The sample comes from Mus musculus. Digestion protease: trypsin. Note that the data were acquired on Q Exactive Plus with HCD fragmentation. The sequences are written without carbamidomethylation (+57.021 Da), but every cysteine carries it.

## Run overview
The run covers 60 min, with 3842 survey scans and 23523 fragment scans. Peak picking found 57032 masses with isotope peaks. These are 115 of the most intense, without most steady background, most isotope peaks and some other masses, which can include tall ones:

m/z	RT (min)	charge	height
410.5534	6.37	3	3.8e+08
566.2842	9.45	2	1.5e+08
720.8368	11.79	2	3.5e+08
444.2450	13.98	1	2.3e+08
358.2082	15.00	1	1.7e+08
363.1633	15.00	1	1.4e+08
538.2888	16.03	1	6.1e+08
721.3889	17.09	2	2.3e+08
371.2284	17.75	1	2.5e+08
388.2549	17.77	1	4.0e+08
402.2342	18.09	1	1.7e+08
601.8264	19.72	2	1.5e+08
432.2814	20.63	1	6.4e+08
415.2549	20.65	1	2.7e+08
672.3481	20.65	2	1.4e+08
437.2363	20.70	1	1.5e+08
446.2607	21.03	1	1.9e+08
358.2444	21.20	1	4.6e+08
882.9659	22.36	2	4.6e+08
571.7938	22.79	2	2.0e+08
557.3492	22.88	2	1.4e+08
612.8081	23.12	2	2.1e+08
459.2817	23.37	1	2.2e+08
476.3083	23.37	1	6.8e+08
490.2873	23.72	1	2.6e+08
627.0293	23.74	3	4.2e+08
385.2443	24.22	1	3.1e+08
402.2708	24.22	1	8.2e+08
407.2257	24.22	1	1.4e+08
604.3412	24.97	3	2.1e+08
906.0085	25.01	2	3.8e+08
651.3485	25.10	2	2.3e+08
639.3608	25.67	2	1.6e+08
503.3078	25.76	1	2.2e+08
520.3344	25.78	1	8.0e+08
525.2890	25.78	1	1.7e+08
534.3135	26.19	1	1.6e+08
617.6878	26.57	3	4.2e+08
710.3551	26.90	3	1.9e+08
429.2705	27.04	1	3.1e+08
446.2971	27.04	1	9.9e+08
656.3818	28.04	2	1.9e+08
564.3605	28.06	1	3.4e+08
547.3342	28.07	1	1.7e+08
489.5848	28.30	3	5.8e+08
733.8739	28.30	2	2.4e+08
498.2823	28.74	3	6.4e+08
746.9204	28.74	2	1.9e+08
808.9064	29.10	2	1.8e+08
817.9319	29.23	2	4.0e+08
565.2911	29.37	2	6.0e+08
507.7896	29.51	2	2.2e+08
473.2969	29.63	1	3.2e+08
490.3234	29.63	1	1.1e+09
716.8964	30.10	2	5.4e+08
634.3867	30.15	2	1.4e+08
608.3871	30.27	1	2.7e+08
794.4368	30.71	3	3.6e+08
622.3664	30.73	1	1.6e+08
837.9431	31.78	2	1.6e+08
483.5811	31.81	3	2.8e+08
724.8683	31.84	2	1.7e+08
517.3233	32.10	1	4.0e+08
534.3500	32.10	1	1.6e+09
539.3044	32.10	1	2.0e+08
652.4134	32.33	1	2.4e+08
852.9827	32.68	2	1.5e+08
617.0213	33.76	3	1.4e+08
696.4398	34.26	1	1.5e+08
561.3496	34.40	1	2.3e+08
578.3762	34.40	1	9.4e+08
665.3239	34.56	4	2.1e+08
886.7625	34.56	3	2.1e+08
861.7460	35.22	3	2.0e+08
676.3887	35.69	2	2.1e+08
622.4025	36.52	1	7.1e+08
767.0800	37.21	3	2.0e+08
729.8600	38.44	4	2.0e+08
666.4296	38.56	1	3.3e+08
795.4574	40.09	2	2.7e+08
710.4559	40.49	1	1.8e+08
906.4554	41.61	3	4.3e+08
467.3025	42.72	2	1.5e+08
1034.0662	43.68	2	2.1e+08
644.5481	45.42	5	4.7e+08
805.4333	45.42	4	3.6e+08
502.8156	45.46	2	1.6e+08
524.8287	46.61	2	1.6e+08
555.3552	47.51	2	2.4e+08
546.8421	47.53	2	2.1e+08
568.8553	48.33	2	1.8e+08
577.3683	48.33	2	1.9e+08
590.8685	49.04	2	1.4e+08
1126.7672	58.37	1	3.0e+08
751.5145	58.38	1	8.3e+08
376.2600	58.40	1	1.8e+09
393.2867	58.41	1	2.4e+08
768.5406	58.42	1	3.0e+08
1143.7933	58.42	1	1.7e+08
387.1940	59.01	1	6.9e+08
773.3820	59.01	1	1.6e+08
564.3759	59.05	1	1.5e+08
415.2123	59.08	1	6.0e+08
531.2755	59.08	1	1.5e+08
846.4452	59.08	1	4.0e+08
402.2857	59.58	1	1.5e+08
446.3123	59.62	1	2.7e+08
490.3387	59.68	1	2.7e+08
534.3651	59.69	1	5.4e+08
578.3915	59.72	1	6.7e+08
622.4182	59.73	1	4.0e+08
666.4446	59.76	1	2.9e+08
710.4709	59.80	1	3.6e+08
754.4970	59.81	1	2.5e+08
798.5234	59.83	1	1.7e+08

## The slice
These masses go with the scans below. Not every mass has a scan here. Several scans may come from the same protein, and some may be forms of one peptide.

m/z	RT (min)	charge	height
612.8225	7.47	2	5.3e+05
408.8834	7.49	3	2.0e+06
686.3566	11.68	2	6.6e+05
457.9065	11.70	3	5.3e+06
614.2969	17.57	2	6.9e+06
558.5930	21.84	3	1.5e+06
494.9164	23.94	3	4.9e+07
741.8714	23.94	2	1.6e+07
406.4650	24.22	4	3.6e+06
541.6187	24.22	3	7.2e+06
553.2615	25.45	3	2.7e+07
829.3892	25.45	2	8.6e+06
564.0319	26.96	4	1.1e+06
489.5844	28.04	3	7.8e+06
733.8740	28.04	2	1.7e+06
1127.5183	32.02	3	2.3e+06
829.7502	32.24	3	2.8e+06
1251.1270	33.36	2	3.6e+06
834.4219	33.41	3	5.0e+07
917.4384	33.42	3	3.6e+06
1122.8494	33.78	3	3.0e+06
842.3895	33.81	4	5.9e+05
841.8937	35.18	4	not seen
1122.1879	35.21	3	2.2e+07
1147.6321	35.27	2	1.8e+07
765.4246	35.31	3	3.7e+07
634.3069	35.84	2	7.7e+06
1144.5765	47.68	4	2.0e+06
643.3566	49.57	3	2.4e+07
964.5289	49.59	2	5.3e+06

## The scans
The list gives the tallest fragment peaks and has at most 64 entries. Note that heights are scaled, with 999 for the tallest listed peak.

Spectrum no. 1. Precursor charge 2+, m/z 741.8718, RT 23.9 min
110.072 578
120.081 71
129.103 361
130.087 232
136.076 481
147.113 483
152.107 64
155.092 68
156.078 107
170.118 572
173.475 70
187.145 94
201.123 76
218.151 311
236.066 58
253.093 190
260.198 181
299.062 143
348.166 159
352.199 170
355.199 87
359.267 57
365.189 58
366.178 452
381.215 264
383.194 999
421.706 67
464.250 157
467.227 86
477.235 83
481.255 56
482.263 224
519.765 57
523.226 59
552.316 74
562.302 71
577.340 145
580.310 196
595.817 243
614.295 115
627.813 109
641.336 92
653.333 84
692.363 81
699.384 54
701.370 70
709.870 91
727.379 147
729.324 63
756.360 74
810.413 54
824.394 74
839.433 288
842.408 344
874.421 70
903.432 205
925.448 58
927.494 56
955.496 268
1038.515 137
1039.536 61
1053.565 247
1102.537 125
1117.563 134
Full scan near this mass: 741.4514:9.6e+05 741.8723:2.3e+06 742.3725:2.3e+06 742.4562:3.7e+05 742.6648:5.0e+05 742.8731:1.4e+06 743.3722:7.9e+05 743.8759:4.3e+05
Best candidate: LDHK[hydroxyisobutyryl]FDLM[Oxidation]YAK 90%
From: Tubulin alpha-1A chain (Tuba1a, P68369) (or a close relative)
Ion assignments: imm H = 110.07, imm F = 120.08, y1-H2O = 129.10, y1-NH3 = 130.09, imm Y = 136.08, y1 = 147.11, a2 = 201.12, y2 = 218.15, internal DH = 253.09, b3-H2O = 348.17, internal HK[hydroxyisobutyryl] = 352.20, b3 = 366.18, y3 = 381.22, b6++ = 421.71, y4-CH4SO = 464.25, internal DHK[hydroxyisobutyryl] = 467.23, internal K[hydroxyisobutyryl]FD = 477.24, internal FDLM[Oxidation] = 523.23, a4 = 552.32, b4-H2O = 562.30, y5-CH4SO = 577.34, b4 = 580.31, y9-CH4SO++ = 595.82, internal DHK[hydroxyisobutyryl]F = 614.30, y9++ = 627.81, y5 = 641.34, y6-CH4SO = 692.36, a5 = 699.38, precursor-CH4SO++ = 709.87, b5 = 727.38, y6 = 756.36, b6-H2O = 824.39, y7-CH4SO = 839.43, b6 = 842.41, y7 = 903.43, a7 = 927.49, b7 = 955.50, y8-CH4SO = 1053.57, b8 = 1102.54, y8 = 1117.56

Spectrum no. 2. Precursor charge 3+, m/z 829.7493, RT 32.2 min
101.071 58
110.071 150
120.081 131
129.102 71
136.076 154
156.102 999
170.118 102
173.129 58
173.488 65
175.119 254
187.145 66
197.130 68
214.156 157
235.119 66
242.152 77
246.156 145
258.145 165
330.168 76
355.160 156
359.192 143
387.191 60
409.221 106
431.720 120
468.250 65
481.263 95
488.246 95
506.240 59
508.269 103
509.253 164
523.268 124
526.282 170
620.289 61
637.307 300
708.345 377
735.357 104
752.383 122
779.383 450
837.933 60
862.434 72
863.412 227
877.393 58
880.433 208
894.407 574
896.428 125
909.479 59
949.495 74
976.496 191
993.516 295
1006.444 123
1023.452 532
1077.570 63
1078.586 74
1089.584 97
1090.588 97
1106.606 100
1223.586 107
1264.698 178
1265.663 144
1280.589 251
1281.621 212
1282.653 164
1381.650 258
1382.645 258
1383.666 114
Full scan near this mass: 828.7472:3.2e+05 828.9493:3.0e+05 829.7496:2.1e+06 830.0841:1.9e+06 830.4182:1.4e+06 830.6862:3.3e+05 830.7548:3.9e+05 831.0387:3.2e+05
Best candidate: QLFHPEQLITGK[Lactyl]EDAANNYAR 90%
From: Tubulin alpha-1A chain (Tuba1a, P68369) (or a close relative)
Ion assignments: a1 = 101.07, imm H = 110.07, imm F = 120.08, imm Y = 136.08, y1 = 175.12, a2 = 214.16, internal HP = 235.12, b2 = 242.15, y2 = 246.16, internal GK[Lactyl] = 258.15, internal K[Lactyl]E = 330.17, internal PEQ = 355.16, internal TGK[Lactyl] = 359.19, internal GK[Lactyl]E = 387.19, y3 = 409.22, b7-H2O++ = 431.72, internal PEQL = 468.25, y4-NH3 = 506.24, b4-H2O = 508.27, b4-NH3 = 509.25, y4 = 523.27, b4 = 526.28, y5-NH3 = 620.29, y5 = 637.31, y6 = 708.35, b6-NH3 = 735.36, b6 = 752.38, y7 = 779.38, b7-H2O = 862.43, b7-NH3 = 863.41, y8-NH3 = 877.39, b7 = 880.43, y8 = 894.41, b8-NH3 = 976.50, b8 = 993.52, y9 = 1023.45, b9-NH3 = 1089.58, b9-NH3 13C = 1090.59, b9 = 1106.61, y10 = 1223.59, y11 = 1280.59, y12 = 1381.65, y12 13C = 1382.65

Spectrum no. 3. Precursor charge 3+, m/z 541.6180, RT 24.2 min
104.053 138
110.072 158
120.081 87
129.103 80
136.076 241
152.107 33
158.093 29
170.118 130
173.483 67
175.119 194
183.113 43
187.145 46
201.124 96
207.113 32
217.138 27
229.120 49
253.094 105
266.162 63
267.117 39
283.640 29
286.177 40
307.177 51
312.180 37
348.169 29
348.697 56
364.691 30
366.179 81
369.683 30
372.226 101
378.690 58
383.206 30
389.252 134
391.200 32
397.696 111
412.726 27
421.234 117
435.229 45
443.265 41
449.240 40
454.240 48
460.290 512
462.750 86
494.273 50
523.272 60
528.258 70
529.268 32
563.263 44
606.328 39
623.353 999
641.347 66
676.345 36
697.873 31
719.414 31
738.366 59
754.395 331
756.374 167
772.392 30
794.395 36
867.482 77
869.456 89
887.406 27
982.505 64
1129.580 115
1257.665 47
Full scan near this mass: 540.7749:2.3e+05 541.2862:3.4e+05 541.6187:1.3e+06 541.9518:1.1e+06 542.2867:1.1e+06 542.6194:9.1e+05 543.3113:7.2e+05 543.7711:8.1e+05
Against scan 1, the neutral mass is about 140.10 Da heavier. The peaks in common include scan 1's b3. Shifted by that mass, divided by the ion's charge: that scan's y8 to 1257.67 (y9 here), y9++ to 697.87 (y10++ here).
Best candidate: LDHKFDLMYAK[hydroxyisobutyryl]R 90%
From: Tubulin alpha-1A chain (Tuba1a, P68369) (or a close relative)
Ion assignments: imm M = 104.05, imm H = 110.07, imm F = 120.08, imm Y = 136.08, y1-NH3 = 158.09, y1 = 175.12, a2 = 201.12, b2 = 229.12, internal DH = 253.09, internal HK = 266.16, internal AK[hydroxyisobutyryl] = 286.18, y4++ = 312.18, b3-H2O = 348.17, b3 = 366.18, b6-H2O++ = 369.68, y2-NH3 = 372.23, b6++ = 378.69, y2 = 389.25, internal KFD = 391.20, b7++ = 435.23, y3-NH3 = 443.27, internal YAK[hydroxyisobutyryl] = 449.24, y3 = 460.29, b4 = 494.27, internal DHKF = 528.26, y4-NH3 = 606.33, y4 = 623.35, b5 = 641.35, y10++ = 697.87, b6-H2O = 738.37, y5 = 754.40, b6 = 756.37, y6 = 867.48, b7 = 869.46, y7 = 982.51, y8 = 1129.58, y9 = 1257.67

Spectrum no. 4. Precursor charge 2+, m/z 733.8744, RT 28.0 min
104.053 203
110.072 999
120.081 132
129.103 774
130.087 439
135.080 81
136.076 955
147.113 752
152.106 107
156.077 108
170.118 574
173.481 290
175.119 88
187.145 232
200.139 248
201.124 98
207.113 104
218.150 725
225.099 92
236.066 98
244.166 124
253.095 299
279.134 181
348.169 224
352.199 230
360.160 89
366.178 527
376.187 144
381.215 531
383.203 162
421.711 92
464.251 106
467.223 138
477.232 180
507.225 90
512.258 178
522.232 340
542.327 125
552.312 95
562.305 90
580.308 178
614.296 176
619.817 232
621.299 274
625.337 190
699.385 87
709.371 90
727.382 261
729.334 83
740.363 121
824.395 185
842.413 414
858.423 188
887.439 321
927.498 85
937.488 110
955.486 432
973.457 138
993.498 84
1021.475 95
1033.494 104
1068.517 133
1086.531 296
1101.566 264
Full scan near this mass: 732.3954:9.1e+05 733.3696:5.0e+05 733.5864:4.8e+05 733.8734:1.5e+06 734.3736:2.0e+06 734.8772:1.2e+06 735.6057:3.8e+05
Compared with scan 1, this peptide measures about 15.99 Da lighter. Shared peaks include that scan's b4, b5, b6, b6++, b7, y1, y2 and y3. Moved by the same mass: that scan's b8 to 1086.53, y5 to 625.34, y6 to 740.36, y7 to 887.44, y8 to 1101.57.
Best candidate: LDHK[hydroxyisobutyryl]FDLMYAK 90%
From: Tubulin alpha-1A chain (Tuba1a, P68369) (or a close relative)
Ion assignments: imm M = 104.05, imm H = 110.07, imm F = 120.08, y1-H2O = 129.10, y1-NH3 = 130.09, imm Y = 136.08, y1 = 147.11, y2-H2O = 200.14, a2 = 201.12, y2 = 218.15, internal DH-CO = 225.10, internal DH = 253.10, b3-H2O = 348.17, internal HK[hydroxyisobutyryl] = 352.20, internal DLM = 360.16, b3 = 366.18, internal FDL = 376.19, y3 = 381.22, b6++ = 421.71, internal DHK[hydroxyisobutyryl] = 467.22, internal K[hydroxyisobutyryl]FD = 477.23, internal FDLM = 507.23, y4 = 512.26, a4 = 552.31, b4-H2O = 562.31, b4 = 580.31, internal DHK[hydroxyisobutyryl]F = 614.30, y9++ = 619.82, y5 = 625.34, a5 = 699.39, b5-H2O = 709.37, b5 = 727.38, y6 = 740.36, b6-H2O = 824.40, b6 = 842.41, y7 = 887.44, a7 = 927.50, b7-H2O = 937.49, b7 = 955.49, b8-H2O = 1068.52, b8 = 1086.53, y8 = 1101.57

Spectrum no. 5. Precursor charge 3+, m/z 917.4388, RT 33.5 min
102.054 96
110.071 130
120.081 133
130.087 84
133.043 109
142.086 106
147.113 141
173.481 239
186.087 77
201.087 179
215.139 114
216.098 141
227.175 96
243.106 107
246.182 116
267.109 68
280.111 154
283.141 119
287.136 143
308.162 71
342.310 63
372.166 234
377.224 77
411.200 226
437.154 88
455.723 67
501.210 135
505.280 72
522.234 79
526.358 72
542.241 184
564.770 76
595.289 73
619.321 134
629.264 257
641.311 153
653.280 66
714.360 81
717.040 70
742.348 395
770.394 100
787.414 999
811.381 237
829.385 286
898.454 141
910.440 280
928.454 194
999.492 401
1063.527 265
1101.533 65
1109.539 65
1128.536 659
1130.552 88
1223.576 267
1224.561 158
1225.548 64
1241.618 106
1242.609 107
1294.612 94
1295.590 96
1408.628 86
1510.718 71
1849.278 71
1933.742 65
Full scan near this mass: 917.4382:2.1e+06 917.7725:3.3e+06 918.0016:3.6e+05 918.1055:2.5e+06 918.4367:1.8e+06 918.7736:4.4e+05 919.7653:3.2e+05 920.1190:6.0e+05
Best candidate: AYHEQLSVAEITNACFEPANQMVK 99%
From: Tubulin alpha-1A chain (Tuba1a, P68369) (or a close relative)
Ion assignments: imm E = 102.05, imm H = 110.07, imm F = 120.08, y1-NH3 = 130.09, imm C(cam) = 133.04, y1 = 147.11, internal NA = 186.09, internal AE = 201.09, internal IT = 215.14, internal TN = 216.10, y2 = 246.18, internal HE = 267.11, internal PAN = 283.14, internal TNA = 287.14, b3 = 372.17, y3 = 377.22, internal PANQ = 411.20, b8-H2O++ = 455.72, b4 = 501.21, y4 = 505.28, internal PANQM = 542.24, b10++ = 564.77, y5 = 619.32, b5 = 629.26, internal PANQMV = 641.31, a6 = 714.36, b6 = 742.35, y7-NH3 = 770.39, y7 = 787.41, b7-H2O = 811.38, b7 = 829.39, y8-H2O = 898.45, b8-H2O = 910.44, b8 = 928.45, b9 = 999.49, y9 = 1063.53, b10 = 1128.54, b11 = 1241.62, y11 = 1294.61, y12 = 1408.63, b14-NH3 = 1510.72

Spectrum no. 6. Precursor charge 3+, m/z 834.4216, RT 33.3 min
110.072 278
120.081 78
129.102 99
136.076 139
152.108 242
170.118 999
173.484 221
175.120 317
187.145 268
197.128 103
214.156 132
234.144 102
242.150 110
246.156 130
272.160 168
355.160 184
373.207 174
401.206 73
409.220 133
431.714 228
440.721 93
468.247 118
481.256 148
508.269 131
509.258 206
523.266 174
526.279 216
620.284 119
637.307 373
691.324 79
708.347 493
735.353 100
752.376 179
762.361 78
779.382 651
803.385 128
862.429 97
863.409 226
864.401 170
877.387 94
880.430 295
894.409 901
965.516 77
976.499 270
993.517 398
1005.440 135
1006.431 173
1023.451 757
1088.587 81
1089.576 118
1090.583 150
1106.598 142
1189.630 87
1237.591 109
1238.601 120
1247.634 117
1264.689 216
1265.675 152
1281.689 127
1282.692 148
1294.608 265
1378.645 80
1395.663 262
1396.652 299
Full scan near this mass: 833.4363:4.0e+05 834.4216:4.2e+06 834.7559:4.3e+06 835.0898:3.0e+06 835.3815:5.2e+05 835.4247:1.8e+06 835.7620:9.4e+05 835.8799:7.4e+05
Against scan 2, the neutral mass is about 14.02 Da heavier. The peaks in common include scan 2's y2, y3, y4, y5, y6, y7, y8 and y9. Moved by the same mass: that scan's y10 to 1237.59, y11 to 1294.61, y12 to 1395.66.
Best candidate: QLFHPEQLITGK[hydroxyisobutyryl]EDAANNYAR 90%
From: Tubulin alpha-1A chain (Tuba1a, P68369) (or a close relative)
Ion assignments: imm H = 110.07, imm F = 120.08, imm Y = 136.08, y1 = 175.12, a2 = 214.16, b2 = 242.15, y2 = 246.16, internal GK[hydroxyisobutyryl] = 272.16, internal PEQ = 355.16, internal TGK[hydroxyisobutyryl] = 373.21, internal GK[hydroxyisobutyryl]E = 401.21, y3 = 409.22, b7-H2O++ = 431.71, b7++ = 440.72, internal PEQL = 468.25, b4-H2O = 508.27, b4-NH3 = 509.26, y4 = 523.27, b4 = 526.28, y5-NH3 = 620.28, y5 = 637.31, y6-NH3 = 691.32, y6 = 708.35, b6-NH3 = 735.35, b6 = 752.38, y7-NH3 = 762.36, y7 = 779.38, b7-H2O = 862.43, b7-NH3 = 863.41, y8-NH3 = 877.39, b7 = 880.43, y8 = 894.41, b8-NH3 = 976.50, b8 = 993.52, y9-H2O = 1005.44, y9-NH3 = 1006.43, y9 = 1023.45, b9-H2O = 1088.59, b9-NH3 = 1089.58, b9-NH3 13C = 1090.58, b9 = 1106.60, b10-H2O = 1189.63, y10 = 1237.59, y10 13C = 1238.60, b11-NH3 = 1247.63, b11 = 1264.69, y11 = 1294.61, y12-NH3 = 1378.65, y12 = 1395.66

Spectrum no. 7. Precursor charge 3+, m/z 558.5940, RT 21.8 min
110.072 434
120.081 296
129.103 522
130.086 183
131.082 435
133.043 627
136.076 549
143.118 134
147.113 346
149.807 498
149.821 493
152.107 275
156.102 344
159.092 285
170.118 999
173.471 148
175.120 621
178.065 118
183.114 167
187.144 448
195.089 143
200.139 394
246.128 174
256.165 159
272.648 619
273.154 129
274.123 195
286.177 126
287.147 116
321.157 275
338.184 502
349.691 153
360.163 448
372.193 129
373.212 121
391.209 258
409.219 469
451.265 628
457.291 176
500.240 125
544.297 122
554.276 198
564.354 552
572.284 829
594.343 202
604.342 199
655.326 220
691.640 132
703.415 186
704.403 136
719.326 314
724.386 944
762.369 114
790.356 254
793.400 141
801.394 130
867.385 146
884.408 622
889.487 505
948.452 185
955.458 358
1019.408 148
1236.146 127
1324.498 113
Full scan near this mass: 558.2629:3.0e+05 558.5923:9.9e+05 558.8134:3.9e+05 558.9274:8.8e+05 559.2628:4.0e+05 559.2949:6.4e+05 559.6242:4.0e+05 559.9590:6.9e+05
Best candidate: HGK[hydroxyisobutyryl]YM[Oxidation]ACCLLYR 90%
From: Tubulin alpha-1A chain (Tuba1a, P68369) (or a close relative)
Ion assignments: imm H = 110.07, imm C(cam) = 133.04, imm Y = 136.08, y1 = 175.12, b2 = 195.09, internal CL-CO = 246.13, internal CL = 274.12, y2-NH3 = 321.16, y2 = 338.18, b5++ = 360.16, b3-H2O = 391.21, b3 = 409.22, y3 = 451.27, b4-H2O = 554.28, y4 = 564.35, b4 = 572.28, b5-CH4SO = 655.33, b5 = 719.33, y5 = 724.39, b6 = 790.36, y6-NH3 = 867.39, y6 = 884.41, y7 = 955.46

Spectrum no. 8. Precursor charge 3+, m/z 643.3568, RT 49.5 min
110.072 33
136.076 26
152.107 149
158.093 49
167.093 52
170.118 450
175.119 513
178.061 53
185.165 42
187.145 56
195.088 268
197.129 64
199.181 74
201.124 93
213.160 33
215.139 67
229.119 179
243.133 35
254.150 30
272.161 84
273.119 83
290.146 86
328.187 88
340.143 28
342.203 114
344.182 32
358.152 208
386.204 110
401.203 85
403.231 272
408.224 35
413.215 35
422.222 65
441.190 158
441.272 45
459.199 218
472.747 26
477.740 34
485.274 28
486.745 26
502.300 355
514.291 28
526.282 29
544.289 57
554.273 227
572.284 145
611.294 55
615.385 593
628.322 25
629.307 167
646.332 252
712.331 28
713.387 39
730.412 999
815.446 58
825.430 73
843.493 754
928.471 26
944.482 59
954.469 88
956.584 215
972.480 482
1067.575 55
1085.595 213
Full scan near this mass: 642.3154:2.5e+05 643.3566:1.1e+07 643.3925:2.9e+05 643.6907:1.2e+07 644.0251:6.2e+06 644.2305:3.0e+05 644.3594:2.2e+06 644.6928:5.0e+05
Best candidate: GHYTIGK[hydroxyisobutyryl]EIIDLVLDR 90%
From: Tubulin alpha-1A chain (Tuba1a, P68369) (or a close relative)
Ion assignments: imm H = 110.07, imm Y = 136.08, y1-NH3 = 158.09, a2 = 167.09, y1 = 175.12, internal LV-CO = 185.17, internal TI-CO = 187.15, b2 = 195.09, internal TI-H2O = 197.13, internal ID-CO = 201.12, internal LV = 213.16, internal TI = 215.14, internal ID = 229.12, internal EI = 243.13, internal GK[hydroxyisobutyryl] = 272.16, y2-NH3 = 273.12, y2 = 290.15, internal DLV = 328.19, b3-H2O = 340.14, internal IID = 342.20, internal K[hydroxyisobutyryl]E = 344.18, b3 = 358.15, y3-NH3 = 386.20, internal GK[hydroxyisobutyryl]E = 401.20, y3 = 403.23, b7-H2O++ = 413.22, b7++ = 422.22, b4-H2O = 441.19, internal IDLV = 441.27, b4 = 459.20, b8-H2O++ = 477.74, y4-NH3 = 485.27, b8++ = 486.75, y4 = 502.30, internal IGK[hydroxyisobutyryl]E = 514.29, a5 = 544.29, b5-H2O = 554.27, b5 = 572.28, b6-H2O = 611.29, y5 = 615.39, b6 = 629.31, y6-NH3 = 713.39, y6 = 730.41, b7-H2O = 825.43, y7 = 843.49, a8 = 944.48, b8-H2O = 954.47, y8 = 956.58, b8 = 972.48

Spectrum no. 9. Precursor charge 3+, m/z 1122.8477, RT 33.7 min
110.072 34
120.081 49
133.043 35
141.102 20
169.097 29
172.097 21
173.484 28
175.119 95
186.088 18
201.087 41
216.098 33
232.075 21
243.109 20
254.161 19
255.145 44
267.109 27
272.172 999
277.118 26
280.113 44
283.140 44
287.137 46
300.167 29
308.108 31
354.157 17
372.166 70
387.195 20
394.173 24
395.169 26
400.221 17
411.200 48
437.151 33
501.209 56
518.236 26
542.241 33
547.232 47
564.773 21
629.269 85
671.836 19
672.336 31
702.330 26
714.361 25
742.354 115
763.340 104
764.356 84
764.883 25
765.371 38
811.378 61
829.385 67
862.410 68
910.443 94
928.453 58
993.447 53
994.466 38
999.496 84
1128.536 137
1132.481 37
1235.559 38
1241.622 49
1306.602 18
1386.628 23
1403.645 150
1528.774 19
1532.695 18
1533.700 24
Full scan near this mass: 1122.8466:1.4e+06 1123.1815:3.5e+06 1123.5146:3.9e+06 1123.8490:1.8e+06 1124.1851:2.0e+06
Compared with scan 5, this peptide measures about 616.23 Da heavier. Recurring here: that scan's b5, b6, b7, b8, b9, b10, b10++ and b11. Shifted by that mass: that scan's y3 to 993.45 (y7 here), y5 to 1235.56 (y9 here), y7 to 1403.65 (y11 here).
Best candidate: AYHEQLSVAEITNACFEPANQM[Oxidation]VK[Lactyl]CDPR 90%
From: Tubulin alpha-1A chain (Tuba1a, P68369) (or a close relative)
Ion assignments: imm H = 110.07, imm F = 120.08, imm C(cam) = 133.04, internal PA-CO = 141.10, internal PA = 169.10, y1 = 175.12, internal NA = 186.09, internal AE = 201.09, internal TN = 216.10, internal AC = 232.08, internal NQ = 243.11, y2-H2O = 254.16, y2-NH3 = 255.15, internal HE = 267.11, y2 = 272.17, internal FE = 277.12, internal CF-CO = 280.11, internal PAN = 283.14, internal TNA = 287.14, internal CF = 308.11, b3-H2O = 354.16, b3 = 372.17, y3 = 387.20, internal HEQ = 395.17, internal ITNA = 400.22, internal PANQ = 411.20, internal CFE = 437.15, b4 = 501.21, y4 = 547.23, b10++ = 564.77, b5 = 629.27, b12++ = 671.84, y11++ = 702.33, a6 = 714.36, b6 = 742.35, b7-H2O = 811.38, b7 = 829.39, b8-H2O = 910.44, b8 = 928.45, y7 = 993.45, b9 = 999.50, b10 = 1128.54, y9 = 1235.56, b11 = 1241.62, y10 = 1306.60, y11-NH3 = 1386.63, y11 = 1403.65, y12 = 1532.70, y12 13C = 1533.70

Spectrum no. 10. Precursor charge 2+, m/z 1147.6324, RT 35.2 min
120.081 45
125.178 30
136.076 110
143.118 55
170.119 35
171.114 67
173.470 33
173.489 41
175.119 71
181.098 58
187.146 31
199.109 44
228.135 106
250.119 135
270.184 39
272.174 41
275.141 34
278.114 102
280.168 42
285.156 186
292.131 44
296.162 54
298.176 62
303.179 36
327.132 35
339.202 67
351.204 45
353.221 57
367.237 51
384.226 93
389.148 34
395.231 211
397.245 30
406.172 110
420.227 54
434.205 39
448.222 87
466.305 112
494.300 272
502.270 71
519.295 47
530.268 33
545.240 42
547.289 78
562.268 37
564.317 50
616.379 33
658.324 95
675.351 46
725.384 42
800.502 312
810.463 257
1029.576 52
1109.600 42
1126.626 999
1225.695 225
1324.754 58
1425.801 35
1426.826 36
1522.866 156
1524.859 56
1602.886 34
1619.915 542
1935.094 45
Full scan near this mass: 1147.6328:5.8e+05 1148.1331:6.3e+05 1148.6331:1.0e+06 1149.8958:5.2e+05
Best candidate: VGINYQPPTVVPGGDLAK[hydroxyisobutyryl]VQR 85%
From: Tubulin alpha-1A chain (Tuba1a, P68369) (or a close relative)
Ion assignments: imm Y = 136.08, internal GI-CO = 143.12, internal GI = 171.11, y1 = 175.12, internal PT-H2O = 181.10, internal PT = 199.11, internal IN = 228.14, internal NY-CO = 250.12, b3 = 270.18, internal NY = 278.11, internal PTV-H2O = 280.17, internal GIN = 285.16, internal YQ = 292.13, internal PPT = 296.16, internal PTV = 298.18, y2 = 303.18, internal PGGD = 327.13, internal VVPG = 353.22, b4 = 384.23, internal PPTV = 395.23, internal PTVV = 397.25, internal NYQ = 406.17, internal GINY = 448.22, internal PPTVV = 494.30, a5 = 519.30, b5-NH3 = 530.27, b5 = 547.29, y4 = 616.38, b6-NH3 = 658.32, b6 = 675.35, y6 = 800.50, y15++ = 810.46, y9 = 1029.58, y10-NH3 = 1109.60, y10 = 1126.63, y11 = 1225.70, y12 = 1324.75, y13 = 1425.80, y14 = 1522.87, y15-NH3 = 1602.89, y15 = 1619.92

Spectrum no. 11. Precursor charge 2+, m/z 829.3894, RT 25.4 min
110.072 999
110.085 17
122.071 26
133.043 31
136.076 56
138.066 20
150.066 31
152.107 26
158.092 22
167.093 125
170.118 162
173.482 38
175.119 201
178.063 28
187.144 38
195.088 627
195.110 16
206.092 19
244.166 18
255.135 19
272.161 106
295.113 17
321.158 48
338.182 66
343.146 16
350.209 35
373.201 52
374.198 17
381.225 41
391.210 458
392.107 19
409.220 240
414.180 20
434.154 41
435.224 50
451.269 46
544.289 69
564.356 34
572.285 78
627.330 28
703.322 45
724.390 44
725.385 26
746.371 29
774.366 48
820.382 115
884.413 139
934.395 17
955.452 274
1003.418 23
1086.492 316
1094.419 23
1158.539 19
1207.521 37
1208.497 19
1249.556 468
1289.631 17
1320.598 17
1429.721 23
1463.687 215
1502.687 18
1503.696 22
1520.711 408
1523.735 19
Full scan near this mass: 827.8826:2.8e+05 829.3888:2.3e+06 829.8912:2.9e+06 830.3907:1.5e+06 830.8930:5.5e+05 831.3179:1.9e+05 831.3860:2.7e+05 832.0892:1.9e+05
Against scan 7, this peptide measures about 16.00 Da lighter. Recurring here: scan 7's b4, y1, y2, y3, y4, y5, y6 and y7. Shifted by that mass: that scan's b5 to 703.32, b6 to 774.37.
Best candidate: HGK[hydroxyisobutyryl]YMACCLLYR 90%
From: Tubulin alpha-1A chain (Tuba1a, P68369) (or a close relative)
Ion assignments: imm H = 110.07, imm C(cam) = 133.04, imm Y = 136.08, y1-NH3 = 158.09, a2 = 167.09, y1 = 175.12, b2 = 195.09, internal GK[hydroxyisobutyryl]-CO = 244.17, internal GK[hydroxyisobutyryl] = 272.16, internal YM = 295.11, y2-NH3 = 321.16, y2 = 338.18, a3 = 381.23, b3-H2O = 391.21, internal ACC = 392.11, b3 = 409.22, internal CCL = 434.15, internal GK[hydroxyisobutyryl]Y = 435.22, y3 = 451.27, a4 = 544.29, y4 = 564.36, b4 = 572.29, b5 = 703.32, y5 = 724.39, a6 = 746.37, b6 = 774.37, precursor-H2O++ = 820.38, y6 = 884.41, b7 = 934.40, y7 = 955.45, y8 = 1086.49, b8 = 1094.42, b9 = 1207.52, y9 = 1249.56, b10 = 1320.60, y10 = 1463.69, y11-NH3 = 1503.70, y11 = 1520.71

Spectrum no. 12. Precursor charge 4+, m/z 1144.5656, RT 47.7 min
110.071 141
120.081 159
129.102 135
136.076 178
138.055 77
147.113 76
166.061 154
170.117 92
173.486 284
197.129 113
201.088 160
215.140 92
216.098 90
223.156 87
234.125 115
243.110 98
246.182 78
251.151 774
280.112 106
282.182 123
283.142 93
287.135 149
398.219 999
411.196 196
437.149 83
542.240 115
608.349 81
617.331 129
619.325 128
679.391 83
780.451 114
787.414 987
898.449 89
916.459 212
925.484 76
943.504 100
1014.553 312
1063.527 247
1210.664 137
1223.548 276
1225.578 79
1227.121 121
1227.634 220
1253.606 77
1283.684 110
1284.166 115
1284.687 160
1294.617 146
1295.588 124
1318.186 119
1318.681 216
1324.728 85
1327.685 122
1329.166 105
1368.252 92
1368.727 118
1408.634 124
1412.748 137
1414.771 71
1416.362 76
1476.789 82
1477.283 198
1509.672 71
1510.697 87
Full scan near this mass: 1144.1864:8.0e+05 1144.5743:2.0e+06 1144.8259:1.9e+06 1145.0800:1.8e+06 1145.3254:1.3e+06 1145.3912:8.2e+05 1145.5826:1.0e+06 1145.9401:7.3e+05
Against scan 5, this peptide measures about 1824.94 Da heavier. Recurring here: that scan's y1, y2, y5, y7, y9 and y12.
Best candidate: IHFPLATYAPVISAEK[hydroxyisobutyryl]AYHEQ[Deamidated]LSVAEITNACFEPANQMVK 75% / IHFPLATYAPVISAEK[hydroxyisobutyryl]AYHEQLSVAEITNACFEPANQMVK isolated at M+1 10%
From: Tubulin alpha-1A chain (Tuba1a, P68369) (or a close relative)
Ion assignments (first sequence): imm H = 110.07, imm F = 120.08, y1-H2O = 129.10, imm Y = 136.08, y1 = 147.11, internal PV = 197.13, internal AE = 201.09, internal IT = 215.14, internal TN = 216.10, a2 = 223.16, internal NQ = 243.11, y2 = 246.18, b2 = 251.15, internal PLA = 282.18, internal PAN = 283.14, internal TNA = 287.14, b3 = 398.22, internal CFE = 437.15, internal PANQM = 542.24, b5 = 608.35, internal PLATYA = 617.33, y5 = 619.33, b6 = 679.39, b7 = 780.45, y7 = 787.41, y8-H2O = 898.45, y8 = 916.46, b8-H2O = 925.48, b8 = 943.50, b9 = 1014.55, y9 = 1063.53, b11 = 1210.66, y10 = 1223.55, b21++ = 1227.63, b22++ = 1284.17, b23-H2O++ = 1318.68, b23++ = 1327.69, y12 = 1408.63, b25++ = 1412.75, y13 = 1509.67

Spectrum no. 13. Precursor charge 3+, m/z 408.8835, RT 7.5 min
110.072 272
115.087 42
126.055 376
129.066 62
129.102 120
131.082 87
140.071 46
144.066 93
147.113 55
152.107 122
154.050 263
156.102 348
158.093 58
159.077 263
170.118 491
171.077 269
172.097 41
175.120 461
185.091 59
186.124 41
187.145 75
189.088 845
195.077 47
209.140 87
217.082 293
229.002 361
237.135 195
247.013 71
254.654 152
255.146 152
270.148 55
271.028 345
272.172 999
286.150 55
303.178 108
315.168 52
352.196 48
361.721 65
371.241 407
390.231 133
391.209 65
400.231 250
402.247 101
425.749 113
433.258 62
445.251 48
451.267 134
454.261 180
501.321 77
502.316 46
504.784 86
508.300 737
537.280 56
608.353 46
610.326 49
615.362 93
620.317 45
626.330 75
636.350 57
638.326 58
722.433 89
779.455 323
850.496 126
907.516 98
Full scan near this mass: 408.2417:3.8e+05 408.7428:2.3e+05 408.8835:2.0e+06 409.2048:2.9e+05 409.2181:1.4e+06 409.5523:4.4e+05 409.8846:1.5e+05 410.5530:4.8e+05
Best candidate: SETGAGK[hydroxyisobutyryl]HVPR 90%
From: Tubulin alpha-1A chain (Tuba1a, P68369) (or a close relative)
Ion assignments: imm H = 110.07, internal GA = 129.07, internal TG-CO = 131.08, y1-NH3 = 158.09, internal TG = 159.08, y1 = 175.12, y3++ = 186.12, a2 = 189.09, internal HV-CO = 209.14, b2 = 217.08, internal HV = 237.14, y4++ = 254.65, y2-NH3 = 255.15, y2 = 272.17, y8+++ = 303.18, internal K[hydroxyisobutyryl]H = 352.20, y5++ = 361.72, y3 = 371.24, y6++ = 390.23, y7++ = 425.75, internal K[hydroxyisobutyryl]HV = 451.27, y8++ = 454.26, y9++ = 504.78, y4 = 508.30, y5 = 722.43, y6 = 779.46, y7 = 850.50, y8 = 907.52

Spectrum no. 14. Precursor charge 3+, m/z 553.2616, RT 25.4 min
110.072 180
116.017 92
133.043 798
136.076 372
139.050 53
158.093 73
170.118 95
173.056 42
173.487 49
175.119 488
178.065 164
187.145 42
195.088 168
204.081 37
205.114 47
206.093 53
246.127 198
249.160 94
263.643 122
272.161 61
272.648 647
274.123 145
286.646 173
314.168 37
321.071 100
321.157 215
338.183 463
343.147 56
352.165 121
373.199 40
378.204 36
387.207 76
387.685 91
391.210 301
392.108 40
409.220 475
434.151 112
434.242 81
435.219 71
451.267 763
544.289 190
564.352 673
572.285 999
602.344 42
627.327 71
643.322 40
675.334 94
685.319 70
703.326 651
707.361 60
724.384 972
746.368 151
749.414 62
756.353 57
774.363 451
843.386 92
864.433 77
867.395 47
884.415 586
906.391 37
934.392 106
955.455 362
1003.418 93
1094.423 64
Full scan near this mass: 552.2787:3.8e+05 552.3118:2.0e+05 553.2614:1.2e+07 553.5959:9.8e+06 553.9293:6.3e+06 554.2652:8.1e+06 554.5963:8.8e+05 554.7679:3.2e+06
Same neutral mass as scan 11, at another charge and at about the same time. Shared peaks include that scan's b8, y1, y2, y3, y4, y5, y6 and y7.
Best candidate: HGK[hydroxyisobutyryl]YMACCLLYR 90%
From: Tubulin alpha-1A chain (Tuba1a, P68369) (or a close relative)
Ion assignments: imm H = 110.07, imm C(cam) = 133.04, imm Y = 136.08, y1-NH3 = 158.09, y1 = 175.12, b2 = 195.09, b3++ = 205.11, internal CL-CO = 246.13, internal GK[hydroxyisobutyryl] = 272.16, internal CL = 274.12, b4++ = 286.65, internal CC = 321.07, y2-NH3 = 321.16, y2 = 338.18, b5++ = 352.17, internal K[hydroxyisobutyryl]Y = 378.20, internal CLL = 387.21, b6++ = 387.69, b3-H2O = 391.21, internal ACC = 392.11, b3 = 409.22, internal CCL = 434.15, y3-NH3 = 434.24, y3 = 451.27, a4 = 544.29, y4 = 564.35, b4 = 572.29, a5 = 675.33, b5-H2O = 685.32, b5 = 703.33, y5-NH3 = 707.36, y5 = 724.38, a6 = 746.37, b6-H2O = 756.35, b6 = 774.36, y6-NH3 = 867.40, y6 = 884.42, b7 = 934.39, y7 = 955.46, b8 = 1094.42

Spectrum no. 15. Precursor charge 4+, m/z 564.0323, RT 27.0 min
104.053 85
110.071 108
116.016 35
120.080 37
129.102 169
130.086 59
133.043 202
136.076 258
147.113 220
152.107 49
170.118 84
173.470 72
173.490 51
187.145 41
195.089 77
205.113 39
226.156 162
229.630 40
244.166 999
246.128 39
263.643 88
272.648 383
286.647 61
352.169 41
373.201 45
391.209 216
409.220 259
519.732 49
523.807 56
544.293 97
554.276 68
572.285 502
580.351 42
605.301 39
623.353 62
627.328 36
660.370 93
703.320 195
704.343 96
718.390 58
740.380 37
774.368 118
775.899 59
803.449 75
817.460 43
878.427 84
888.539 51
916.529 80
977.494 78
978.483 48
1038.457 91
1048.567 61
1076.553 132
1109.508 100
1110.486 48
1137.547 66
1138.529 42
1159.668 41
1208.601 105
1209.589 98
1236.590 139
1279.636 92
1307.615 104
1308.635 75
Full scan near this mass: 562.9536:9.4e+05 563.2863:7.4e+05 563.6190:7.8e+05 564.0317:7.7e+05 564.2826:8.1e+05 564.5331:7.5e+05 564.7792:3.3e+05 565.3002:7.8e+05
Against scan 11, this peptide measures about 595.34 Da heavier. The peaks in common include scan 11's b2, b3, b4, b5 and b6. Moved by the same mass: that scan's y4 to 1159.67 (y10 here).
Best candidate: HGK[hydroxyisobutyryl]YMACCLLYRGDVVPK 90%
From: Tubulin alpha-1A chain (Tuba1a, P68369) (or a close relative)
Ion assignments: imm M = 104.05, imm H = 110.07, y1-H2O = 129.10, y1-NH3 = 130.09, imm C(cam) = 133.04, imm Y = 136.08, y1 = 147.11, b2 = 195.09, b3++ = 205.11, y2-H2O = 226.16, y2 = 244.17, b4++ = 286.65, b5++ = 352.17, b3-H2O = 391.21, b3 = 409.22, y9++ = 523.81, a4 = 544.29, b4-H2O = 554.28, b4 = 572.29, y10++ = 580.35, y11++ = 660.37, b5 = 703.32, y12++ = 740.38, b6 = 774.37, y13++ = 775.90, y10 = 1159.67

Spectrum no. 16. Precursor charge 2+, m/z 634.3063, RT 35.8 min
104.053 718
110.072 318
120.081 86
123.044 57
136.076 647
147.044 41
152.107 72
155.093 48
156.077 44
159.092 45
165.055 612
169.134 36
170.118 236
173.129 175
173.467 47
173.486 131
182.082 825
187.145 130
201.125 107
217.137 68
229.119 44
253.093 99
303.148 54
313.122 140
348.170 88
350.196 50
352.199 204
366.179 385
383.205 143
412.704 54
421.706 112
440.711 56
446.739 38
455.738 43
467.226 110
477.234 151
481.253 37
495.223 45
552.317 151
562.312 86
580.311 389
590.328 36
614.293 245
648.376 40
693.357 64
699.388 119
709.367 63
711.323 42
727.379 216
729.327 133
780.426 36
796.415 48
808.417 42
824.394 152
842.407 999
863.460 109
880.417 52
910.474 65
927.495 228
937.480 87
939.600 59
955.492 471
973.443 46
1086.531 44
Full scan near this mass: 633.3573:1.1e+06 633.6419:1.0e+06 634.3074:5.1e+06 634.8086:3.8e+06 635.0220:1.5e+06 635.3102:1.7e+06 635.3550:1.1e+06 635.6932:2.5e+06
Against scan 4, the neutral mass is about 199.14 Da lighter. Recurring here: that scan's b3, b4, b5, b6, b6++, b7 and b8. Moved by the same mass: that scan's y3 to 182.08 (y1 here), y4 to 313.12 (y2 here).
Best candidate: LDHK[hydroxyisobutyryl]FDLMY 90%
From: Tubulin alpha-1A chain (Tuba1a, P68369) (or a close relative)
Ion assignments: imm M = 104.05, imm H = 110.07, imm F = 120.08, imm Y = 136.08, y1 = 182.08, a2 = 201.13, b2 = 229.12, internal DH = 253.09, y2 = 313.12, b3-H2O = 348.17, internal HK[hydroxyisobutyryl] = 352.20, b3 = 366.18, b6-H2O++ = 412.70, b6++ = 421.71, internal DHK[hydroxyisobutyryl] = 467.23, internal K[hydroxyisobutyryl]FD = 477.23, a4 = 552.32, b4 = 580.31, internal DHK[hydroxyisobutyryl]F = 614.29, a5 = 699.39, b5-H2O = 709.37, b5 = 727.38, b6-H2O = 824.39, b6 = 842.41, a7 = 927.50, b7-H2O = 937.48, b7 = 955.49, b8 = 1086.53

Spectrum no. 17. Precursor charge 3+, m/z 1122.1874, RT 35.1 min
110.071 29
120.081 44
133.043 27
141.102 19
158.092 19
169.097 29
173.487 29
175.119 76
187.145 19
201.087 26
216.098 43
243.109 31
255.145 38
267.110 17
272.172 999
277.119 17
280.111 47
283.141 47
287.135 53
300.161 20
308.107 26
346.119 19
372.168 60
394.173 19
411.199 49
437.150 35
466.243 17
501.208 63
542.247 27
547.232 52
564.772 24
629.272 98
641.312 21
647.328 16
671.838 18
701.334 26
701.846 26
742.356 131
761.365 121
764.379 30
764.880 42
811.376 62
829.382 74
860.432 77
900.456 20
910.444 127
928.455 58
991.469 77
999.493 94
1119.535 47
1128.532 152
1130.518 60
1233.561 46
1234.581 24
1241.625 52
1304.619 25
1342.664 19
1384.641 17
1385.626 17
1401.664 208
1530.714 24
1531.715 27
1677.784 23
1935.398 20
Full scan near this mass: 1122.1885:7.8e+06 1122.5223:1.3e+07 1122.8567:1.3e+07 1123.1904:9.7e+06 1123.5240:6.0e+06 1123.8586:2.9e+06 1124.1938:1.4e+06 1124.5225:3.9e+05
Compared with scan 5, this peptide measures about 614.25 Da heavier. Recurring here: that scan's b5, b6, b7, b8, b9, b10, b10++ and b11. Shifted by that mass: that scan's y1 to 761.37 (y5 here), y2 to 860.43 (y6 here), y3 to 991.47 (y7 here), y4 to 1119.54 (y8 here), y5 to 1233.56 (y9 here).
Best candidate: AYHEQLSVAEITNACFEPANQMVK[hydroxyisobutyryl]CDPR 90%
From: Tubulin alpha-1A chain (Tuba1a, P68369) (or a close relative)
Ion assignments: imm H = 110.07, imm F = 120.08, imm C(cam) = 133.04, internal PA-CO = 141.10, y1-NH3 = 158.09, internal PA = 169.10, y1 = 175.12, internal AE = 201.09, internal TN = 216.10, internal NQ = 243.11, y2-NH3 = 255.15, internal HE = 267.11, y2 = 272.17, internal FE = 277.12, internal CF-CO = 280.11, internal PAN = 283.14, internal TNA = 287.14, internal CF = 308.11, internal NAC = 346.12, b3 = 372.17, internal PANQ = 411.20, internal CFE = 437.15, b4 = 501.21, y4 = 547.23, b10++ = 564.77, b5 = 629.27, internal PANQMV = 641.31, b12++ = 671.84, y11++ = 701.33, b6 = 742.36, y5 = 761.37, b14++ = 764.38, b14++ 13C = 764.88, b7-H2O = 811.38, b7 = 829.38, y6 = 860.43, a8 = 900.46, b8-H2O = 910.44, b8 = 928.46, y7 = 991.47, b9 = 999.49, y8 = 1119.54, b10 = 1128.53, y9 = 1233.56, b11 = 1241.63, y10 = 1304.62, b12 = 1342.66, y11-NH3 = 1384.64, y11 = 1401.66, y12 = 1530.71, y12 13C = 1531.72, y13 = 1677.78

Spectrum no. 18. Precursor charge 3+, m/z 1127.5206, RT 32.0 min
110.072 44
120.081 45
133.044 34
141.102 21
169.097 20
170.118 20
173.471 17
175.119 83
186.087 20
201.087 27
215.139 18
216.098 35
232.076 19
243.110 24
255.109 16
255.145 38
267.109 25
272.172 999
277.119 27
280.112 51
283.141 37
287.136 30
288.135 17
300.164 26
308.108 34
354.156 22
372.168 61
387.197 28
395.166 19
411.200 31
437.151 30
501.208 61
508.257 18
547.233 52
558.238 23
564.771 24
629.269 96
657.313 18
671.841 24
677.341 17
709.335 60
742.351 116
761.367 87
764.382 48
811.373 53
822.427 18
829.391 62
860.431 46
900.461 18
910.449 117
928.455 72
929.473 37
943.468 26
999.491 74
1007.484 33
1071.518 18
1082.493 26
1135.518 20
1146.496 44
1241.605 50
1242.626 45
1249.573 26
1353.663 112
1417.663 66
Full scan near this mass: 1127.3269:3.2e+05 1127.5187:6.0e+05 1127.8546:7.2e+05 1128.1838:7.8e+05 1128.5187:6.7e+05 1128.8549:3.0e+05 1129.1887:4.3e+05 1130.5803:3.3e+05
Compared with scan 17, this peptide measures about 16.00 Da heavier. Recurring here: that scan's b11, b12++, b14++, y1, y2, y4, y5 and y6. Shifted by that mass, divided by the ion's charge: scan 17's y7 to 1007.48, y8 to 1135.52, y9 to 1249.57, y11 to 1417.66, y11++ to 709.34.
Best candidate: AYHEQLSVAEITNACFEPANQM[Oxidation]VK[hydroxyisobutyryl]CDPR 90%
From: Tubulin alpha-1A chain (Tuba1a, P68369) (or a close relative)
Ion assignments: imm H = 110.07, imm F = 120.08, imm C(cam) = 133.04, internal PA-CO = 141.10, internal PA = 169.10, y1 = 175.12, internal NA = 186.09, internal AE = 201.09, internal IT = 215.14, internal TN = 216.10, internal AC = 232.08, internal NQ = 243.11, y2-NH3 = 255.15, internal HE = 267.11, y2 = 272.17, internal FE = 277.12, internal CF-CO = 280.11, internal PAN = 283.14, internal TNA = 287.14, internal CF = 308.11, b3-H2O = 354.16, b3 = 372.17, y3 = 387.20, internal HEQ = 395.17, internal PANQ = 411.20, internal CFE = 437.15, b4 = 501.21, y4 = 547.23, internal PANQM[Oxidation] = 558.24, b10++ = 564.77, b5 = 629.27, b12++ = 671.84, y11++ = 709.34, b6 = 742.35, y5 = 761.37, b14++ = 764.38, b7-H2O = 811.37, b7 = 829.39, y6 = 860.43, a8 = 900.46, b8-H2O = 910.45, b8 = 928.46, y7-CH4SO = 943.47, b9 = 999.49, y7 = 1007.48, y8 = 1135.52, b11 = 1241.61, y9 = 1249.57, y11-CH4SO = 1353.66, y11 = 1417.66

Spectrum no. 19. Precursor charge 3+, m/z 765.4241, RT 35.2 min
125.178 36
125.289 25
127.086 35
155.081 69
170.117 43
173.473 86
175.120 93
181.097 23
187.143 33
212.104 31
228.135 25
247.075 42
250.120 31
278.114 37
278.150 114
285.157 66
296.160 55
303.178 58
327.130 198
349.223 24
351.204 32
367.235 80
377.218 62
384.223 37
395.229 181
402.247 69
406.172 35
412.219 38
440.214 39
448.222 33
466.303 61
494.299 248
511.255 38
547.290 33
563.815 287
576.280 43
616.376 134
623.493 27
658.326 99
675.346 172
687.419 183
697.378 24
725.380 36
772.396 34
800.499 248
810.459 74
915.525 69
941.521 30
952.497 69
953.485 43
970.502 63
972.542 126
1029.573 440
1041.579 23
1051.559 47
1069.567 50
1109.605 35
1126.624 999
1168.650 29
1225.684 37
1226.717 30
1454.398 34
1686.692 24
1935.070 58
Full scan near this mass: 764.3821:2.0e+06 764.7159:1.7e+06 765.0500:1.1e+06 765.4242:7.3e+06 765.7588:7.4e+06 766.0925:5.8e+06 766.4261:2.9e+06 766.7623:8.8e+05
The same neutral mass as scan 10, at another charge and at about the same time. The peaks in common include scan 10's y1, y2, y4, y6, y9, y10, y11 and y15++.
Best candidate: VGINYQPPTVVPGGDLAK[hydroxyisobutyryl]VQR 90%
From: Tubulin alpha-1A chain (Tuba1a, P68369) (or a close relative)
Ion assignments: internal PG-CO = 127.09, internal PG = 155.08, y1 = 175.12, internal PGG = 212.10, internal IN = 228.14, internal NY-CO = 250.12, internal NY = 278.11, internal PPT-H2O = 278.15, internal GIN = 285.16, internal PPT = 296.16, y2 = 303.18, internal PGGD = 327.13, b4 = 384.22, internal PPTV = 395.23, y3 = 402.25, internal NYQ = 406.17, internal PGGDL = 440.21, internal GINY = 448.22, internal PPTVV = 494.30, internal PGGDLA = 511.26, b5 = 547.29, y10++ = 563.82, y4 = 616.38, b6-NH3 = 658.33, b6 = 675.35, y5 = 687.42, b7 = 772.40, y6 = 800.50, y15++ = 810.46, y7 = 915.53, b9-H2O = 952.50, b9-NH3 = 953.49, b9 = 970.50, y8 = 972.54, y9 = 1029.57, a10 = 1041.58, b10-H2O = 1051.56, b10 = 1069.57, y10-NH3 = 1109.61, y10 = 1126.62, b11 = 1168.65, y11 = 1225.68

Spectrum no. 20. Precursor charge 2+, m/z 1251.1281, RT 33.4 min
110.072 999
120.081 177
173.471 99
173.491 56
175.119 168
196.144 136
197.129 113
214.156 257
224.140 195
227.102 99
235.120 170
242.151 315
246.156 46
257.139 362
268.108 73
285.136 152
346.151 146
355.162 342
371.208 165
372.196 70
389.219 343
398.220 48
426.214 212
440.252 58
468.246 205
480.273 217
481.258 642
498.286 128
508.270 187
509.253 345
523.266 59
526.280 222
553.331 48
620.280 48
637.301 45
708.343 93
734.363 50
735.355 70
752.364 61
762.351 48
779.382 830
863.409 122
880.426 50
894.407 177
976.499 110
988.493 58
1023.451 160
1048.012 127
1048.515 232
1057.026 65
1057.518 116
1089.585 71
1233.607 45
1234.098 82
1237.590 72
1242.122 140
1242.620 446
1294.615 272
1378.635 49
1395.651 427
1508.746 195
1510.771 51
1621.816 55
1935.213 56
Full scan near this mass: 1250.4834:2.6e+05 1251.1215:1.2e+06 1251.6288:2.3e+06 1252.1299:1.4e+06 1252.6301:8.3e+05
The same neutral mass as scan 6, in a different charge state and at about the same time. The peaks in common include scan 6's y5, y6, y7, y8, y9, y10, y11 and y12.
Best candidate: QLFHPEQLITGK[hydroxyisobutyryl]EDAANNYAR 90%
From: Tubulin alpha-1A chain (Tuba1a, P68369) (or a close relative)
Ion assignments: imm H = 110.07, imm F = 120.08, y1 = 175.12, a2 = 214.16, b2-H2O = 224.14, internal PE = 227.10, internal HP = 235.12, b2 = 242.15, y2 = 246.16, internal FH-CO = 257.14, internal FH = 285.14, internal PEQ = 355.16, b3-H2O = 371.21, b3-NH3 = 372.20, b3 = 389.22, internal LFH = 398.22, internal PEQL = 468.25, a4 = 498.29, b4-H2O = 508.27, b4-NH3 = 509.25, y4 = 523.27, b4 = 526.28, y5-NH3 = 620.28, y5 = 637.30, y6 = 708.34, b6-H2O = 734.36, b6-NH3 = 735.36, b6 = 752.36, y7-NH3 = 762.35, y7 = 779.38, b7-NH3 = 863.41, b7 = 880.43, y8 = 894.41, b8-NH3 = 976.50, y17++ = 988.49, y9 = 1023.45, y18-H2O++ = 1048.01, y18-NH3++ = 1048.52, y18++ = 1057.03, b9-NH3 = 1089.59, y10 = 1237.59, precursor-H2O++ = 1242.12, precursor-NH3++ = 1242.62, y11 = 1294.62, y12-NH3 = 1378.64, y12 = 1395.65, y13 = 1508.75, y14 = 1621.82

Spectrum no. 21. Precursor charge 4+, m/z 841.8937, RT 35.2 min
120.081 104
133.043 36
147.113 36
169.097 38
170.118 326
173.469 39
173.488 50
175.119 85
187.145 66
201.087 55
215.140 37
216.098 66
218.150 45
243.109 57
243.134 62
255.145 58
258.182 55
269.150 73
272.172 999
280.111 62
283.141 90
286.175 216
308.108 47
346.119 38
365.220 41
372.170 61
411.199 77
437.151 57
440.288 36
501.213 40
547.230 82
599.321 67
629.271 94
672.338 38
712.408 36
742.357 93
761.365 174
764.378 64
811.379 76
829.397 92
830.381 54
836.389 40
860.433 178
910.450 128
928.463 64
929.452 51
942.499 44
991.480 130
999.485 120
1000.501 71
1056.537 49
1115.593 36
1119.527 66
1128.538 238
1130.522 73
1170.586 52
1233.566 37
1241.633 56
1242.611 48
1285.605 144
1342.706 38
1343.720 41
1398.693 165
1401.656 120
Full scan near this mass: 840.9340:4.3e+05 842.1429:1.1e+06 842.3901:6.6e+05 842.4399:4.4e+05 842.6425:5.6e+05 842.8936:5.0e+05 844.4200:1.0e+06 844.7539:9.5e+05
Same neutral mass as scan 17, in a different charge state and at about the same time. Recurring here: that scan's y2, y4, y5, y6, y7, y8, y9 and y11.
Best candidate: AYHEQLSVAEITNACFEPANQMVK[hydroxyisobutyryl]CDPR 90%
From: Tubulin alpha-1A chain (Tuba1a, P68369) (or a close relative)
Ion assignments: imm F = 120.08, imm C(cam) = 133.04, internal PA = 169.10, y1 = 175.12, internal IT-CO = 187.15, internal AE = 201.09, internal IT = 215.14, internal TN = 216.10, internal NQ = 243.11, internal EI = 243.13, y2-NH3 = 255.15, y2 = 272.17, internal CF-CO = 280.11, internal PAN = 283.14, internal CF = 308.11, internal NAC = 346.12, b3 = 372.17, internal PANQ = 411.20, internal CFE = 437.15, b4 = 501.21, y4 = 547.23, b5 = 629.27, b6 = 742.36, y5 = 761.37, b14++ = 764.38, b7-H2O = 811.38, b7 = 829.40, y13-H2O++ = 830.38, y6 = 860.43, b8-H2O = 910.45, b8 = 928.46, y7 = 991.48, b9 = 999.49, y8 = 1119.53, b10 = 1128.54, y9 = 1233.57, b11 = 1241.63, y11 = 1401.66

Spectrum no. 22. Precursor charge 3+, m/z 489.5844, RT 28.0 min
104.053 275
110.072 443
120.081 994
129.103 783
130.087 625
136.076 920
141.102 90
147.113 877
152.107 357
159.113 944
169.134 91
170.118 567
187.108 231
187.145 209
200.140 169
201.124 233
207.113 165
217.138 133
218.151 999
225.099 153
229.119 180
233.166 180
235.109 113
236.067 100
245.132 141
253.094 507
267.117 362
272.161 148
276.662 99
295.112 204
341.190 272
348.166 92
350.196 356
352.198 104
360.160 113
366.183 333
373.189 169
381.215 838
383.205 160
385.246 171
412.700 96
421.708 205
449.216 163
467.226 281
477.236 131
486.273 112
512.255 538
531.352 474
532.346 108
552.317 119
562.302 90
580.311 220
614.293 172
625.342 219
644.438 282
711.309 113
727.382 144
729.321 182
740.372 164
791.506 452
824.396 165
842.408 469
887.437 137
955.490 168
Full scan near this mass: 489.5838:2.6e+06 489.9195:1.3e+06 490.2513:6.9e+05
The same neutral mass as scan 4, in a different charge state and at about the same time. Shared peaks include that scan's b7, y1, y2, y3, y4, y5, y6 and y7.
Best candidate: LDHK[hydroxyisobutyryl]FDLMYAK 90%
From: Tubulin alpha-1A chain (Tuba1a, P68369) (or a close relative)
Ion assignments: imm M = 104.05, imm H = 110.07, imm F = 120.08, y1-H2O = 129.10, y1-NH3 = 130.09, imm Y = 136.08, y1 = 147.11, y2-H2O = 200.14, a2 = 201.12, internal YA-CO = 207.11, internal LM-CO = 217.14, y2 = 218.15, internal DH-CO = 225.10, b2 = 229.12, internal YA = 235.11, internal LM = 245.13, internal DH = 253.09, internal MY-CO = 267.12, internal MY = 295.11, b3-H2O = 348.17, internal HK[hydroxyisobutyryl] = 352.20, internal DLM = 360.16, b3 = 366.18, y3 = 381.22, b6-H2O++ = 412.70, b6++ = 421.71, internal DHK[hydroxyisobutyryl] = 467.23, internal K[hydroxyisobutyryl]FD = 477.24, y4 = 512.26, a4 = 552.32, b4-H2O = 562.30, b4 = 580.31, internal DHK[hydroxyisobutyryl]F = 614.29, y5 = 625.34, b5 = 727.38, y6 = 740.37, b6-H2O = 824.40, b6 = 842.41, y7 = 887.44, b7 = 955.49

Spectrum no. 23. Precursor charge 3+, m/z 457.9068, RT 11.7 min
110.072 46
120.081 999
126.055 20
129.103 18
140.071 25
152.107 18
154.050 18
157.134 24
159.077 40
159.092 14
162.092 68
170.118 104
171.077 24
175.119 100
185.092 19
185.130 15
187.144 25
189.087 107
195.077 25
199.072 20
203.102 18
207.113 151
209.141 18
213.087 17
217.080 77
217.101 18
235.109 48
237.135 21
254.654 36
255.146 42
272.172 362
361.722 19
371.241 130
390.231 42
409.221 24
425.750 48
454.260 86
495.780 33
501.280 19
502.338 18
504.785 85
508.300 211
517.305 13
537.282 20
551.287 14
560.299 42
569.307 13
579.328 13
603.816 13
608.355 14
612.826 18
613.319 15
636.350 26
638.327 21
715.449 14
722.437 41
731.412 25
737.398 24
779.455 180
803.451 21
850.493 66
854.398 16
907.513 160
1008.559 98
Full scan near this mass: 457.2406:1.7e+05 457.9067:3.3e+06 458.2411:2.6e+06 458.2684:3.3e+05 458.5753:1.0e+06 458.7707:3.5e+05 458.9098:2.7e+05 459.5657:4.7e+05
Compared with scan 13, the neutral mass is about 147.07 Da heavier. The peaks in common include that scan's y5++, y6, y6++, y7, y7++, y8, y8++ and y9++.
Best candidate: FSETGAGK[hydroxyisobutyryl]HVPR 90%
From: Tubulin alpha-1A chain (Tuba1a, P68369) (or a close relative)
Ion assignments: imm H = 110.07, imm F = 120.08, internal TG = 159.08, y1 = 175.12, a2 = 207.11, internal HV-CO = 209.14, b2-H2O = 217.10, b2 = 235.11, internal HV = 237.14, y4++ = 254.65, y2-NH3 = 255.15, y2 = 272.17, y5++ = 361.72, y3 = 371.24, y6++ = 390.23, internal GK[hydroxyisobutyryl]H = 409.22, y7++ = 425.75, y8++ = 454.26, y9-H2O++ = 495.78, y9++ = 504.79, y4 = 508.30, y10-H2O++ = 560.30, y10++ = 569.31, y11-H2O++ = 603.82, y11++ = 612.83, y5 = 722.44, y6 = 779.46, y7 = 850.49, y8 = 907.51, y9 = 1008.56

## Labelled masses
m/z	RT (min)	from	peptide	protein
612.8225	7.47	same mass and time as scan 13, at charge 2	SETGAGK[hydroxyisobutyryl]HVPR	Tuba1a (or a close relative)
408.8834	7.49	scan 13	SETGAGK[hydroxyisobutyryl]HVPR	Tuba1a (or a close relative)
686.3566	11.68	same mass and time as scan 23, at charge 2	FSETGAGK[hydroxyisobutyryl]HVPR	Tuba1a (or a close relative)
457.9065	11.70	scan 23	FSETGAGK[hydroxyisobutyryl]HVPR	Tuba1a (or a close relative)
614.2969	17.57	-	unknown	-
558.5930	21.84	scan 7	HGK[hydroxyisobutyryl]YM[Oxidation]ACCLLYR	Tuba1a (or a close relative)
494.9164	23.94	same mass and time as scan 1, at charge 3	LDHK[hydroxyisobutyryl]FDLM[Oxidation]YAK	Tuba1a (or a close relative)
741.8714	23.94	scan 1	LDHK[hydroxyisobutyryl]FDLM[Oxidation]YAK	Tuba1a (or a close relative)
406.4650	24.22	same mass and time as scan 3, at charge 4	LDHKFDLMYAK[hydroxyisobutyryl]R	Tuba1a (or a close relative)
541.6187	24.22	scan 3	LDHKFDLMYAK[hydroxyisobutyryl]R	Tuba1a (or a close relative)
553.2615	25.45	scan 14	HGK[hydroxyisobutyryl]YMACCLLYR	Tuba1a (or a close relative)
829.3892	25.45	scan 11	HGK[hydroxyisobutyryl]YMACCLLYR	Tuba1a (or a close relative)
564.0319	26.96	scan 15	HGK[hydroxyisobutyryl]YMACCLLYRGDVVPK	Tuba1a (or a close relative)
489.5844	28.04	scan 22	LDHK[hydroxyisobutyryl]FDLMYAK	Tuba1a (or a close relative)
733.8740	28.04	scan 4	LDHK[hydroxyisobutyryl]FDLMYAK	Tuba1a (or a close relative)
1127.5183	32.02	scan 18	AYHEQLSVAEITNACFEPANQM[Oxidation]VK[hydroxyisobutyryl]CDPR	Tuba1a (or a close relative)
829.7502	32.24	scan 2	QLFHPEQLITGK[Lactyl]EDAANNYAR	Tuba1a (or a close relative)
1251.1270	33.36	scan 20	QLFHPEQLITGK[hydroxyisobutyryl]EDAANNYAR	Tuba1a (or a close relative)
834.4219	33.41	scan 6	QLFHPEQLITGK[hydroxyisobutyryl]EDAANNYAR	Tuba1a (or a close relative)
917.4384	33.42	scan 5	AYHEQLSVAEITNACFEPANQMVK	Tuba1a (or a close relative)
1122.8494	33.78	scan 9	AYHEQLSVAEITNACFEPANQM[Oxidation]VK[Lactyl]CDPR	Tuba1a (or a close relative)
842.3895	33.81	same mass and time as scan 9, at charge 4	AYHEQLSVAEITNACFEPANQM[Oxidation]VK[Lactyl]CDPR	Tuba1a (or a close relative)
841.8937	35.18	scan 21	AYHEQLSVAEITNACFEPANQMVK[hydroxyisobutyryl]CDPR	Tuba1a (or a close relative)
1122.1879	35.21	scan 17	AYHEQLSVAEITNACFEPANQMVK[hydroxyisobutyryl]CDPR	Tuba1a (or a close relative)
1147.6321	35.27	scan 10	VGINYQPPTVVPGGDLAK[hydroxyisobutyryl]VQR	Tuba1a (or a close relative)
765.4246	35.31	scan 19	VGINYQPPTVVPGGDLAK[hydroxyisobutyryl]VQR	Tuba1a (or a close relative)
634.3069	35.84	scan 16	LDHK[hydroxyisobutyryl]FDLMY	Tuba1a (or a close relative)
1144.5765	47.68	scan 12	IHFPLATYAPVISAEK[hydroxyisobutyryl]AYHEQ[Deamidated]LSVAEITNACFEPANQMVK (uncertain)	Tuba1a (or a close relative)
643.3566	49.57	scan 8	GHYTIGK[hydroxyisobutyryl]EIIDLVLDR	Tuba1a (or a close relative)
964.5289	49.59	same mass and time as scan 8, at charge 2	GHYTIGK[hydroxyisobutyryl]EIIDLVLDR	Tuba1a (or a close relative)

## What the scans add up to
- Scans 1, 2, 3, 4, 5, 6, 7, 8, 9, 10, 11, 12, 13, 14, 15, 16, 17, 18, 19, 20, 21, 22 and 23: 13 peptides of Tubulin alpha-1A chain (Tuba1a, P68369). These scans cover residues 53-64, 85-121, 265-326, 353-373 and 391-402 of its 451 residues. Each could also come from a close relative.